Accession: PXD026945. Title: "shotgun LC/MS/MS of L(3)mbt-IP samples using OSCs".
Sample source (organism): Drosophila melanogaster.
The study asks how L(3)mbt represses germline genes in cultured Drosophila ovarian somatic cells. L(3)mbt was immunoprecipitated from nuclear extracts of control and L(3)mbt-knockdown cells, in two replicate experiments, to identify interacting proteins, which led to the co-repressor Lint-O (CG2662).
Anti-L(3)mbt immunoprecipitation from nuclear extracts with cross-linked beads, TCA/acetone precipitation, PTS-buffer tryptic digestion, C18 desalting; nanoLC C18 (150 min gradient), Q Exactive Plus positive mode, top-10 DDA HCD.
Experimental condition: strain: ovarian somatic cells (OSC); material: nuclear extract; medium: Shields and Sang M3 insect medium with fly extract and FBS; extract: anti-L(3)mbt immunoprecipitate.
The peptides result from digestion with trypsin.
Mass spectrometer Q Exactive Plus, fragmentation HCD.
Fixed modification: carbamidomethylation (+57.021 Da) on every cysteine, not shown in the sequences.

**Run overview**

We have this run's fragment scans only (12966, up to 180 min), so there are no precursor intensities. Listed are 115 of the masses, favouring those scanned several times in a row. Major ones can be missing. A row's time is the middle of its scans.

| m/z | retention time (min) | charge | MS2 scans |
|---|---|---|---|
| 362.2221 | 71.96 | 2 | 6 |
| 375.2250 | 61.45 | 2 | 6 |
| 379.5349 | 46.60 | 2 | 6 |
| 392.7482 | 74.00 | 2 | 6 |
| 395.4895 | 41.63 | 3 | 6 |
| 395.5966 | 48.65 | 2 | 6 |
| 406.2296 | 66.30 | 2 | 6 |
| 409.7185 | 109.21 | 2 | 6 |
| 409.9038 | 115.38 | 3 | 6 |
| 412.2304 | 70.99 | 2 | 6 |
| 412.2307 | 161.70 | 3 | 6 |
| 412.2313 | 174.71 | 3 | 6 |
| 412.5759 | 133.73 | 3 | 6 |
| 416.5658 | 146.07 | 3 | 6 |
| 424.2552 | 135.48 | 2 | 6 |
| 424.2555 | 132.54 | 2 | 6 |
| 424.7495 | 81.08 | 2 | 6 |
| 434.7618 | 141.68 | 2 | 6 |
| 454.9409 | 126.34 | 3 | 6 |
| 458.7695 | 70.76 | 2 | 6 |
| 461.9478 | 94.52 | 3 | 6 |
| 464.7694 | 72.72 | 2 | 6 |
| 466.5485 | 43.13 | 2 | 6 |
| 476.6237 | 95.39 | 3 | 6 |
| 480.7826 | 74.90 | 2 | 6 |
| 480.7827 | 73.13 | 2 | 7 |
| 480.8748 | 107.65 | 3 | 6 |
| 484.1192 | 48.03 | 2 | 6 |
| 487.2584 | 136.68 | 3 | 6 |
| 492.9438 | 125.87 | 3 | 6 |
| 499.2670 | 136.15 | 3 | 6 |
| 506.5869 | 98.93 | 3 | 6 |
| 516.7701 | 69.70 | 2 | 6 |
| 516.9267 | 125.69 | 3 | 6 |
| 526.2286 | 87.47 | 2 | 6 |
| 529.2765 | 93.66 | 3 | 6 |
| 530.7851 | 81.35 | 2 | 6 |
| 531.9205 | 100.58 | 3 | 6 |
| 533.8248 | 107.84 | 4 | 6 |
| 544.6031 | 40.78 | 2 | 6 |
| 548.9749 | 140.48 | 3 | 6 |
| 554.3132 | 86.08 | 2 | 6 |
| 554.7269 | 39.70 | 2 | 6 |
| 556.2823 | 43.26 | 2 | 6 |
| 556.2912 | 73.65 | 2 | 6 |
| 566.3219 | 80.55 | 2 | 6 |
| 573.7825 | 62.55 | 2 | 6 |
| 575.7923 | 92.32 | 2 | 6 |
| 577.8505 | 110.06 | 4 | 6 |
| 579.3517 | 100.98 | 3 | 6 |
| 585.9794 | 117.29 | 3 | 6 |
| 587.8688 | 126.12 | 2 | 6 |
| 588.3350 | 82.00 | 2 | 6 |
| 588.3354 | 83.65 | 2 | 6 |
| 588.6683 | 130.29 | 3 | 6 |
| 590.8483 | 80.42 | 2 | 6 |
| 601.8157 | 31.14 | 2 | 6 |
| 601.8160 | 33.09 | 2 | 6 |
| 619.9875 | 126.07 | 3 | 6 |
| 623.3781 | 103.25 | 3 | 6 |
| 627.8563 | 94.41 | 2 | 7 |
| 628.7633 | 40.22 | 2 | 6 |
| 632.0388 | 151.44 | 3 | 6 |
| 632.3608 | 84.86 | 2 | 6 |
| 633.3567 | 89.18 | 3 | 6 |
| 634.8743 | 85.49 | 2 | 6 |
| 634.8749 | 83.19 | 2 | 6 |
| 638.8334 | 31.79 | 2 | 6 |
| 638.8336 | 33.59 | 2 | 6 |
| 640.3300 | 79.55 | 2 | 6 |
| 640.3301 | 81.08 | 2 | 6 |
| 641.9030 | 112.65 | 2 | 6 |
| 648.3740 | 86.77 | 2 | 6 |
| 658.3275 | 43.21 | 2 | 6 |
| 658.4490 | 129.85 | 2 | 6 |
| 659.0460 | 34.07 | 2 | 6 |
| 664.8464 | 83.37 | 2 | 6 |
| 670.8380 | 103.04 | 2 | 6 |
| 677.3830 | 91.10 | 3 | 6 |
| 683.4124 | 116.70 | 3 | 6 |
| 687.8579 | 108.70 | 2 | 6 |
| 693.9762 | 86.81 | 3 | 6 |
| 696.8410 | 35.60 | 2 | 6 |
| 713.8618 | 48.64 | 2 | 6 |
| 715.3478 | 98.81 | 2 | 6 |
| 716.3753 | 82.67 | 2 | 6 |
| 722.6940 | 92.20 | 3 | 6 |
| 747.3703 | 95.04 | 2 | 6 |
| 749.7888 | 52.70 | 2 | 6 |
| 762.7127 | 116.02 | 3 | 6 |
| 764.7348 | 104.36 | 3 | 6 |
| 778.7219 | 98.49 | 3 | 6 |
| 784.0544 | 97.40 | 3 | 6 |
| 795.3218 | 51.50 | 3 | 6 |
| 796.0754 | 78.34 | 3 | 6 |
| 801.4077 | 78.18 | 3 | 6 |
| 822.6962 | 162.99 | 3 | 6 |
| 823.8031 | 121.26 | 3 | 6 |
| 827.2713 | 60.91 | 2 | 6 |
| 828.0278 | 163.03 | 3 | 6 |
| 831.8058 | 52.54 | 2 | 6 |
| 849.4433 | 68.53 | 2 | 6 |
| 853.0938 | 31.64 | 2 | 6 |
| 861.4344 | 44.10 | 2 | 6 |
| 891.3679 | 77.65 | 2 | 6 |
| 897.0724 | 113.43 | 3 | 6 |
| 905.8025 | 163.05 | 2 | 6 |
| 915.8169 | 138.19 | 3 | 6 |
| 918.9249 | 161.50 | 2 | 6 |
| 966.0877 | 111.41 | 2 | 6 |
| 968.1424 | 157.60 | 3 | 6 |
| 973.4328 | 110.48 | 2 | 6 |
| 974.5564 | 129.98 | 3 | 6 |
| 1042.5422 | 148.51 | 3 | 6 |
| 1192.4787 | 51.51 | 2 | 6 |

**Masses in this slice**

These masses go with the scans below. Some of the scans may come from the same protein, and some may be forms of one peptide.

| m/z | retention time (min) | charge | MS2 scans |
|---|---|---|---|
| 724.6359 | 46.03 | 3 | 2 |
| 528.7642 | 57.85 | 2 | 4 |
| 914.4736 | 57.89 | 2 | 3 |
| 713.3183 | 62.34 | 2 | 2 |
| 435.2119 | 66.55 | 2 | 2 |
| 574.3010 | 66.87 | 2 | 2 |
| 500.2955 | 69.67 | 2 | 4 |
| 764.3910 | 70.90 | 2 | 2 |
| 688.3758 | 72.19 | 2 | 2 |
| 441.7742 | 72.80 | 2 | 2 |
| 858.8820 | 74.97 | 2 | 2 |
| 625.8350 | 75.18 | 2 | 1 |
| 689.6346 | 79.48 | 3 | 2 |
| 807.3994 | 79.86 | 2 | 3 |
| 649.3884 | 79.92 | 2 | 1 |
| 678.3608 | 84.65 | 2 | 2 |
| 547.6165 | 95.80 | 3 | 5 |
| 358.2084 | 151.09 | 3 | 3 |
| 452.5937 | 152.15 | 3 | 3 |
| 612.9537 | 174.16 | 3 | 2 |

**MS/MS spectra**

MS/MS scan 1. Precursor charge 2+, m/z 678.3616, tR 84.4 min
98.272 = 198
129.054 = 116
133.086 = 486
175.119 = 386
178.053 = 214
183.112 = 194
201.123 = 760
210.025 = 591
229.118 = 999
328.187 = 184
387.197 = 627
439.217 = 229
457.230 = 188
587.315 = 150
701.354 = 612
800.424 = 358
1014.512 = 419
Sequence: EVLDVVNSLPDR
Assignment confidence: high, 99%
From: RE53401p (Dmel\CG1142, Q8STI6)
Fragment matches:
  175.119 y(1)
  201.123 a(2)
  229.118 b(2)
  328.187 internal VLD
  387.197 y(3)
  439.217 b(4)-H2O
  457.230 b(4)
  587.315 y(5)
  701.354 y(6)
  800.424 y(7)
  1014.512 y(9)

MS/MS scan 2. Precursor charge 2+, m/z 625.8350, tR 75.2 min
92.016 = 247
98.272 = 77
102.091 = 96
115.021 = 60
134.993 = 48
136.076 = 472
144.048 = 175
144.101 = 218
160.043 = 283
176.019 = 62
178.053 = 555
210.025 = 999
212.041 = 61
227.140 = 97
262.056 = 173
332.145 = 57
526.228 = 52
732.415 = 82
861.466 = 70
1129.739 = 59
Sequence: [+42.0106]-ALYETVEKGAK
Assignment confidence: fairly high, 90%
From: Inorganic pyrophosphatase (Nurf-38, O77460)
Fragment matches:
  136.076 Y immonium
  227.140 b(2)
  732.415 y(7)
  861.466 y(8)

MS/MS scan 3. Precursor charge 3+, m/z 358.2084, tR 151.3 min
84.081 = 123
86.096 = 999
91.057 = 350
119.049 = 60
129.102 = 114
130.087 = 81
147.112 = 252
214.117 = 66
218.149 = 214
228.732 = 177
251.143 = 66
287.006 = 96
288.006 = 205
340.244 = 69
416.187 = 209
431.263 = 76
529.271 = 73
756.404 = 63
Sequence: SGRDLINVAK
Assignment confidence: high, 99%
From: rRNA 2'-O-methyltransferase fibrillarin (Fib, Q9W1V3)
Fragment matches:
  84.081 K-NH3 immonium
  86.096 L/I immonium
  129.102 y(1)-H2O
  130.087 y(1)-NH3
  147.112 y(1)
  214.117 internal NV
  218.149 y(2)
  416.187 b(4)
  431.263 y(4)
  529.271 b(5)
  756.404 b(7)

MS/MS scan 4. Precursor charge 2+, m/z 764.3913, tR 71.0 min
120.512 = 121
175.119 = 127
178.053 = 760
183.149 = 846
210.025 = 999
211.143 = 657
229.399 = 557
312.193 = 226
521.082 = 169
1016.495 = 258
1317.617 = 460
Sequence: PLTAESAAQQIQDR
Assignment confidence: fairly high, 90%
From: SAGA-associated factor 29kDa (Sgf29, Q9W2I4)
Fragment matches:
  175.119 y(1)
  183.149 a(2)
  211.143 b(2)
  312.193 b(3)
  1016.495 y(9)
  1317.617 y(12)

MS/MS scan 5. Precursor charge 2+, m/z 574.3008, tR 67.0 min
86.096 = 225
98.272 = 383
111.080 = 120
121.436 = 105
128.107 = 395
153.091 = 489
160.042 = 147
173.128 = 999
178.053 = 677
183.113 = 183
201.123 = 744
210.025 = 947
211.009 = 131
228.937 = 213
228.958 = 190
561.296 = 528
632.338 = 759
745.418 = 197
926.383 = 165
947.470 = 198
Sequence: VTSDLAGLSER
Assignment confidence: fairly high, 90%
From: Something about silencing protein 10 (Sas10, Q9I7W5)
Fragment matches:
  86.096 L/I immonium
  173.128 a(2)
  183.113 b(2)-H2O
  201.123 b(2)
  561.296 y(5)
  632.338 y(6)
  745.418 y(7)
  947.470 y(9)

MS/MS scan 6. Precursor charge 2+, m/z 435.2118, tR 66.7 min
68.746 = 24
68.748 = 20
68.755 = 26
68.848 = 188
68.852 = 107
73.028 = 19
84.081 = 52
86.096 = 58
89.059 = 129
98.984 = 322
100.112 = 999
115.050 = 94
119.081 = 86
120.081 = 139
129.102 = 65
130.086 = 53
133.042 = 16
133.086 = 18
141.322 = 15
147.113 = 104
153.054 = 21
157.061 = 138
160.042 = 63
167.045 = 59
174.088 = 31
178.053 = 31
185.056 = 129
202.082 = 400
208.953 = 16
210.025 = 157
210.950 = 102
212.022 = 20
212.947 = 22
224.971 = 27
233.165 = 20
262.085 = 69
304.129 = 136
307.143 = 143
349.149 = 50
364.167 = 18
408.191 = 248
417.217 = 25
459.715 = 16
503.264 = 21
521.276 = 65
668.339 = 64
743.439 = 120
Sequence: SNFLTCK
Assignment confidence: high, 99%
From: EG:100G10.6 protein (Lint-O, O76866)
Fragment matches:
  84.081 K-NH3 immonium
  86.096 L/I immonium
  120.081 F immonium
  129.102 y(1)-H2O
  130.086 y(1)-NH3
  133.042 C(cam) immonium
  147.113 y(1)
  174.088 a(2)
  185.056 b(2)-NH3
  202.082 b(2)
  307.143 y(2)
  349.149 b(3)
  408.191 y(3)
  503.264 y(4)-H2O
  521.276 y(4)
  668.339 y(5)

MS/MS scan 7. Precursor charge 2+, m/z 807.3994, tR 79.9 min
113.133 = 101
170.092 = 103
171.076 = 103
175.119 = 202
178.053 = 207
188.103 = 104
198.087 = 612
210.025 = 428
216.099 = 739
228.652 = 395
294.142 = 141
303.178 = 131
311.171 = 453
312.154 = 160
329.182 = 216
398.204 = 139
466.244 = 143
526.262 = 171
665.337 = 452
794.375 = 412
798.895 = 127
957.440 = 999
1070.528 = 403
Sequence: QSLSQIYEAQYQR
Assignment confidence: high, 99%
From: U3 small nucleolar ribonucleoprotein protein MPP10 (Dmel\CG13097, Q9VLK1)
Fragment matches:
  175.119 y(1)
  188.103 a(2)
  198.087 b(2)-H2O
  216.099 b(2)
  303.178 y(2)
  311.171 b(3)-H2O
  312.154 b(3)-NH3
  329.182 b(3)
  398.204 b(4)-H2O
  466.244 y(3)
  526.262 b(5)-H2O
  665.337 y(5)
  794.375 y(6)
  957.440 y(7)
  1070.528 y(8)

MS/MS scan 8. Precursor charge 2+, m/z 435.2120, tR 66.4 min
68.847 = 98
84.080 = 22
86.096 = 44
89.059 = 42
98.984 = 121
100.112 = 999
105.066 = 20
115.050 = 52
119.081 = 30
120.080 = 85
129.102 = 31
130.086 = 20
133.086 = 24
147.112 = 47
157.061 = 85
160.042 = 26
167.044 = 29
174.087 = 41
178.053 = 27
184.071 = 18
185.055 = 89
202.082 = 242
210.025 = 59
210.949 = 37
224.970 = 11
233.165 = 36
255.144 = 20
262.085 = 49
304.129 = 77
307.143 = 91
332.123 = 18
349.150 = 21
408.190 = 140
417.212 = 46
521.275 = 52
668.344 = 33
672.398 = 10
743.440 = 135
The same precursor as scan 6 and at about the same time. The peaks in common include scan 6's b(2), b(3), y(1), y(2), y(3), y(4) and y(5).
Sequence: SNFLTCK
Assignment confidence: high, 99%
From: EG:100G10.6 protein (Lint-O, O76866)
Fragment matches:
  84.080 K-NH3 immonium
  86.096 L/I immonium
  120.080 F immonium
  129.102 y(1)-H2O
  130.086 y(1)-NH3
  147.112 y(1)
  174.087 a(2)
  184.071 b(2)-H2O
  185.055 b(2)-NH3
  202.082 b(2)
  307.143 y(2)
  332.123 b(3)-NH3
  349.150 b(3)
  408.190 y(3)
  521.275 y(4)
  668.344 y(5)

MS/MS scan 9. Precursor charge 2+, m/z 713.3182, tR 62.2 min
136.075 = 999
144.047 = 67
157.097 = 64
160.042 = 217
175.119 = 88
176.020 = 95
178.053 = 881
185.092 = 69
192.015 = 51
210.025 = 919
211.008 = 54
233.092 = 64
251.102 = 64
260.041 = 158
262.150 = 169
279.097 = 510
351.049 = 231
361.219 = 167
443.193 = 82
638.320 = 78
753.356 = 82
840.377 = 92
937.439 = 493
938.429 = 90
Sequence: [-17.0265]-QVYDPSDNYVSR
Assignment confidence: high, 99%
From: EG:100G10.6 protein (Lint-O, O76866)
Fragment matches:
  136.075 Y immonium
  175.119 y(1)
  262.150 y(2)
  361.219 y(3)
  638.320 y(5)
  753.356 y(6)
  840.377 y(7)
  937.439 y(8)

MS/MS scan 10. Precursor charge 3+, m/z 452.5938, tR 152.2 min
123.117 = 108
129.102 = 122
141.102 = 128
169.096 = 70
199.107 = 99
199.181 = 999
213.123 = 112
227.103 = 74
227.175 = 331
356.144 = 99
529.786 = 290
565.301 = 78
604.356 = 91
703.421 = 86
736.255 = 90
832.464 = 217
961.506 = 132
Sequence: LLAPEEVFRGPK
Assignment confidence: high, 99%
From: U3 small nucleolar ribonucleoprotein protein MPP10 (Dmel\CG13097, Q9VLK1)
Fragment matches:
  129.102 y(1)-H2O
  141.102 internal AP-CO
  169.096 internal AP
  199.107 internal PE-CO
  199.181 a(2)
  227.103 internal PE
  227.175 b(2)
  356.144 internal PEE
  529.786 y(9)^2
  565.301 y(10)^2
  604.356 y(5)
  703.421 y(6)
  832.464 y(7)
  961.506 y(8)

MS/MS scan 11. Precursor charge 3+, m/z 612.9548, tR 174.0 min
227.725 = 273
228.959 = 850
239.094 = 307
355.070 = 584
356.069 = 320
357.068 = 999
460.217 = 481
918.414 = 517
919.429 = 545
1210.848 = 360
Sequence: ATTGSSAPASSATASSATPVD
Assignment confidence: low, 60%
Other possibilities: none of these (low, 40%)
From: Sin3A (J7KB13), if the peptide is right
Fragment matches:
  918.414 b(11)
  919.429 y(10)

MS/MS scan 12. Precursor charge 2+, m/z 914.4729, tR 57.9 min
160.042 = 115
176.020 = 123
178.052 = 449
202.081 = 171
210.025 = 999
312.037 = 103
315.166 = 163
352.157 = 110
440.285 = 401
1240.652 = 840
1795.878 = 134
Sequence: NSLSSVPSTSNVQSPPVK
Assignment confidence: low, 60%
Other possibilities: none of these (low, 40%)
From: EG:100G10.6 protein (Lint-O, O76866), if the peptide is right
Fragment matches:
  202.081 b(2)
  315.166 b(3)
  440.285 y(4)
  1240.652 y(12)

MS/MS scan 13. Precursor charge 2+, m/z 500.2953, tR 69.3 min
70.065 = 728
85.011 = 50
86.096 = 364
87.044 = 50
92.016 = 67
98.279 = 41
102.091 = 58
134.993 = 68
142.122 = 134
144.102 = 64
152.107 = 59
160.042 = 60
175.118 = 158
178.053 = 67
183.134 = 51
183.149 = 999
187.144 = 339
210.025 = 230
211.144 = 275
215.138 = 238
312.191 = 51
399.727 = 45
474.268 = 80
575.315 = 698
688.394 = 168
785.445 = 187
Sequence: LTPITAVER
Assignment confidence: high, 99%
From: EG:100G10.6 protein (Lint-O, O76866)
Fragment matches:
  70.065 P immonium
  86.096 L/I immonium
  175.118 y(1)
  183.149 internal PI-CO
  187.144 a(2)
  211.144 internal PI
  215.138 b(2)
  312.191 b(3)
  474.268 y(4)
  575.315 y(5)
  688.394 y(6)
  785.445 y(7)

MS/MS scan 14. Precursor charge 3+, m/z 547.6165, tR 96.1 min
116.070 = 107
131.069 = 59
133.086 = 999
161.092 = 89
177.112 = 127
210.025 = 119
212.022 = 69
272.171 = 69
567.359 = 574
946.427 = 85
Sequence: STASREDQAQPVVPR
Assignment confidence: low, 60%
Other possibilities: none of these (low, 40%)
From: EG:100G10.6 protein (Lint-O, O76866), if the peptide is right
Fragment matches:
  161.092 a(2)
  272.171 y(2)
  567.359 y(5)
  946.427 b(9)

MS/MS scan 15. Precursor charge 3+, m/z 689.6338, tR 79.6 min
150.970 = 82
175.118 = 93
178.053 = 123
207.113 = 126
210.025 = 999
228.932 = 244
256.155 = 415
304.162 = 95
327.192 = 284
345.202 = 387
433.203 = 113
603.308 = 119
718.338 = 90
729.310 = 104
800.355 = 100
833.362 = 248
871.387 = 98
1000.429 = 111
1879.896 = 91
Sequence: [+42.0106]-VDRSDNAAESFDDAVEER
Assignment confidence: high, 99%
From: Chromatin assembly factor 1 p55 subunit (Caf1-55, Q24572)
Fragment matches:
  175.118 y(1)
  207.113 b(3)^2
  304.162 y(2)
  433.203 y(3)
  603.308 y(5)
  718.338 y(6)
  729.310 b(6)
  800.355 b(7)
  833.362 y(7)
  871.387 b(8)
  1000.429 b(9)

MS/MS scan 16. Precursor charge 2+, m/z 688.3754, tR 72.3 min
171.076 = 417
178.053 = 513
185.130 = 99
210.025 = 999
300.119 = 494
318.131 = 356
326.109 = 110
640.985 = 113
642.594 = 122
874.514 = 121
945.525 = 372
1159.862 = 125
Sequence: STEIASIQNATLK
Assignment confidence: fairly high, 90%
From: Transcription initiation factor TFIID subunit 7 (Taf7, Q9VHY5)
Fragment matches:
  171.076 b(2)-H2O
  185.130 internal IA
  300.119 b(3)-H2O
  318.131 b(3)
  874.514 y(8)
  945.525 y(9)

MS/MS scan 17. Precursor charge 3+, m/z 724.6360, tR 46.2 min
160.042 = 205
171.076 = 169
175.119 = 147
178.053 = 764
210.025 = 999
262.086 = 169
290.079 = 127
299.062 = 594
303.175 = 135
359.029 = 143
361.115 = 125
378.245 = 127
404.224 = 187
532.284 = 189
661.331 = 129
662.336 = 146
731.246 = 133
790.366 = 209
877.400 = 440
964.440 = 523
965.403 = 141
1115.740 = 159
Sequence: CEACNIGGSTSASSEEQTGAR
Assignment confidence: high, 99%
From: EG:100G10.6 protein (Lint-O, O76866)
Fragment matches:
  175.119 y(1)
  262.086 a(2)
  290.079 b(2)
  303.175 y(3)
  361.115 b(3)
  404.224 y(4)
  532.284 y(5)
  661.331 y(6)
  731.246 b(6)-NH3
  790.366 y(7)
  877.400 y(8)
  964.440 y(9)

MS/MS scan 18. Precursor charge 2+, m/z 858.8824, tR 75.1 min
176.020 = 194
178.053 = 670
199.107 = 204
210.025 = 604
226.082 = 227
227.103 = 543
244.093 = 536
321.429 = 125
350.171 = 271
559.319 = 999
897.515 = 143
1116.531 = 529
Sequence: ENMPEPMDVDPSLSR
Assignment confidence: low, 60%
Other possibilities: none of these (low, 40%)
From: Gag protein (gag, Q967T6), if the peptide is right
Fragment matches:
  199.107 internal PE-CO
  226.082 b(2)-H2O
  227.103 internal PE
  244.093 b(2)
  559.319 y(5)
  1116.531 y(10)

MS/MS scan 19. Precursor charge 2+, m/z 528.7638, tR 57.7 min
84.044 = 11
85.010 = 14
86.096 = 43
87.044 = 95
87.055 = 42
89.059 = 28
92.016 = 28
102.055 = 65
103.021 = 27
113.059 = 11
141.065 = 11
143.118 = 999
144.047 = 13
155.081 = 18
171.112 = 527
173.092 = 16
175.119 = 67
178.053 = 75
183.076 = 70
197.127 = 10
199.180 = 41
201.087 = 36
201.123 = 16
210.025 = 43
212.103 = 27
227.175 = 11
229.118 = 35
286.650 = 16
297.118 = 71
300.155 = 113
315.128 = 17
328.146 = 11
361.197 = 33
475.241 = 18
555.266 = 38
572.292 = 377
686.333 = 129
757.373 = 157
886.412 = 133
Sequence: AVEANPNWR
Assignment confidence: high, 99%
From: EG:100G10.6 protein (Lint-O, O76866)
Fragment matches:
  84.044 E-H2O immonium
  87.055 N immonium
  102.055 E immonium
  143.118 a(2)
  171.112 b(2)
  173.092 internal EA-CO
  175.119 y(1)
  183.076 internal EA-H2O
  201.087 internal EA
  201.123 internal VE-CO
  212.103 internal NP
  229.118 internal VE
  286.650 y(4)^2
  297.118 internal EAN-H2O
  300.155 b(3)
  315.128 internal EAN
  361.197 y(2)
  475.241 y(3)
  555.266 y(4)-NH3
  572.292 y(4)
  686.333 y(5)
  757.373 y(6)
  886.412 y(7)

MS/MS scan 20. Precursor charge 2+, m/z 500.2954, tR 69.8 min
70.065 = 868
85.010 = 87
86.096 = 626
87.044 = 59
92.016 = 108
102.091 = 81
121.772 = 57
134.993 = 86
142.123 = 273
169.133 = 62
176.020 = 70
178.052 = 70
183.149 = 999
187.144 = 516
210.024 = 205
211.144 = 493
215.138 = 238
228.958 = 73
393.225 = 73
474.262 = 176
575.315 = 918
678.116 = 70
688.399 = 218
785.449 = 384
The same precursor as scan 13. Recurring here: scan 13's b(2), y(4), y(5), y(6) and y(7).
Sequence: LTPITAVER
Assignment confidence: high, 99%
From: EG:100G10.6 protein (Lint-O, O76866)
Fragment matches:
  70.065 P immonium
  86.096 L/I immonium
  183.149 internal PI-CO
  187.144 a(2)
  211.144 internal PI
  215.138 b(2)
  393.225 y(7)^2
  474.262 y(4)
  575.315 y(5)
  688.399 y(6)
  785.449 y(7)

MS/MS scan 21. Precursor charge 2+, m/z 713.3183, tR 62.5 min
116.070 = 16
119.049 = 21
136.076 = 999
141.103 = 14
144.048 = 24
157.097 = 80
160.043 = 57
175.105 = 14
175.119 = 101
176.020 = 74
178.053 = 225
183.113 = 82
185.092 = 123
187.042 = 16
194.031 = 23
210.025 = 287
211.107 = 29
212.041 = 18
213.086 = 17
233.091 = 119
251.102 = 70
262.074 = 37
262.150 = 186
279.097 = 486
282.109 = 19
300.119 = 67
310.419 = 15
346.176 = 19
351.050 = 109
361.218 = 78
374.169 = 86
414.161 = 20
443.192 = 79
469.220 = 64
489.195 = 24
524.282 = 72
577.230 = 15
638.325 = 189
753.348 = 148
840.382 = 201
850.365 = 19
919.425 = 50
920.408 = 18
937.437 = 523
The same precursor as scan 9 and at about the same time. Shared peaks include that scan's y(1), y(2), y(3), y(5), y(6), y(7) and y(8).
Sequence: [-17.0265]-QVYDPSDNYVSR
Assignment confidence: high, 99%
From: EG:100G10.6 protein (Lint-O, O76866)
Fragment matches:
  136.076 Y immonium
  157.097 internal PS-CO
  175.119 y(1)
  183.113 a(2)
  185.092 internal PS
  211.107 b(2)
  213.086 internal DP
  251.102 internal YD-CO
  262.150 y(2)
  279.097 internal YD
  282.109 internal DPS-H2O
  300.119 internal DPS
  346.176 a(3)
  361.218 y(3)
  374.169 b(3)
  414.161 internal PSDN
  469.220 y(8)^2
  489.195 b(4)
  524.282 y(4)
  638.325 y(5)
  753.348 y(6)
  840.382 y(7)
  919.425 y(8)-H2O
  920.408 y(8)-NH3
  937.437 y(8)

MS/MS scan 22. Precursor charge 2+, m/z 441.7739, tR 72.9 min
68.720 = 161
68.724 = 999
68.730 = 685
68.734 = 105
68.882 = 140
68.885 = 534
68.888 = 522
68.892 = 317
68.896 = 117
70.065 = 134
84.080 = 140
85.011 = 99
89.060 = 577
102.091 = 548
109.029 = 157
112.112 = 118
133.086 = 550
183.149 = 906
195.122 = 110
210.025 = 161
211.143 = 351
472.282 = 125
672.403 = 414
Sequence: LPGANVLAK
Assignment confidence: low, 60%
Other possibilities: none of these (low, 40%)
From: BcDNA.GH06032 (BcDNA.GH06032, Q9Y139), if the peptide is right
Fragment matches:
  70.065 P immonium
  84.080 K-NH3 immonium
  183.149 a(2)
  211.143 b(2)
  672.403 y(7)

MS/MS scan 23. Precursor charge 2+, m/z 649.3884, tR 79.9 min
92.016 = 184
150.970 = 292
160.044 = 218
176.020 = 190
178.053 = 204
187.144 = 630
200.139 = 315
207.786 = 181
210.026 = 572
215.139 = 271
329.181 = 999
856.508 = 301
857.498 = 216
Sequence: TINIPTVTPTLK
Assignment confidence: fairly high, 90%
From: Precursor RNA processing 3, isoform A (Prp3, Q9VW52)
Fragment matches:
  187.144 a(2)
  215.139 b(2)
  329.181 b(3)
  856.508 y(8)

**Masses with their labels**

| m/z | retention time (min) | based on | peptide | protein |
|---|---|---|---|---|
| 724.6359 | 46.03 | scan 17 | CEACNIGGSTSASSEEQTGAR | Lint-O |
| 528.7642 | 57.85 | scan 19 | AVEANPNWR | Lint-O |
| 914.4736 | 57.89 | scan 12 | NSLSSVPSTSNVQSPPVK (uncertain) | Lint-O, if the peptide is right |
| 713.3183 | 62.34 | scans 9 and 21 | [-17.0265]-QVYDPSDNYVSR | Lint-O |
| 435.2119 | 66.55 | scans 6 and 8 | SNFLTCK | Lint-O |
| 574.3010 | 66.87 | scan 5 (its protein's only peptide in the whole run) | VTSDLAGLSER | Sas10 (rests on one peptide) |
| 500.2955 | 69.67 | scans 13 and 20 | LTPITAVER | Lint-O |
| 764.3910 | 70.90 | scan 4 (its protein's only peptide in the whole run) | PLTAESAAQQIQDR | Sgf29 (rests on one peptide) |
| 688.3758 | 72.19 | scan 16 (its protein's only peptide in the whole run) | STEIASIQNATLK | Taf7 (rests on one peptide) |
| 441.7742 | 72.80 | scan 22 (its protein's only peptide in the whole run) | LPGANVLAK (uncertain) | BcDNA.GH06032 (Q9Y139), if the peptide is right (rests on one peptide) |
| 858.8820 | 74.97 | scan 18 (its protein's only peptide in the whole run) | ENMPEPMDVDPSLSR (uncertain) | gag, if the peptide is right (rests on one peptide) |
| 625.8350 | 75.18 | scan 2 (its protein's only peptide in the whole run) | [+42.0106]-ALYETVEKGAK | Nurf-38 (rests on one peptide) |
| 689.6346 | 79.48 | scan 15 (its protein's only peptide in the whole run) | [+42.0106]-VDRSDNAAESFDDAVEER | Caf1-55 (rests on one peptide) |
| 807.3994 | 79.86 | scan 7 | QSLSQIYEAQYQR | U3 small nucleolar ribonucleoprotein protein MPP10 (Q9VLK1) |
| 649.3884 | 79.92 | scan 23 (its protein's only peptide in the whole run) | TINIPTVTPTLK | Prp3 (rests on one peptide) |
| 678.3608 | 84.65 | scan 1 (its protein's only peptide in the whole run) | EVLDVVNSLPDR | RE53401p (Q8STI6) (rests on one peptide) |
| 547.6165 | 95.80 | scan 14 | STASREDQAQPVVPR (uncertain) | Lint-O, if the peptide is right |
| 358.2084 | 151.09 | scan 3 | SGRDLINVAK | Fib |
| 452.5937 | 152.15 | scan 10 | LLAPEEVFRGPK | U3 small nucleolar ribonucleoprotein protein MPP10 (Q9VLK1) |
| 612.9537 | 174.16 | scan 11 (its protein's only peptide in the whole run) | ATTGSSAPASSATASSATPVD (uncertain) | Sin3A (J7KB13), if the peptide is right (rests on one peptide) |

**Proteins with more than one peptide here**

- Scans 6, 8, 9, 13, 17, 19, 20 and 21: 5 peptides of EG:100G10.6 protein (Lint-O, O76866). These scans cover residues 68-79, 151-157, 224-232, 236-256 and 358-366 of its 446 residues. Scans 12 and 14 may belong here too.
- Scans 7 and 10: 2 peptides of U3 small nucleolar ribonucleoprotein protein MPP10 (Dmel\CG13097, Q9VLK1). These scans cover residues 447-459 and 536-547 of its 662 residues.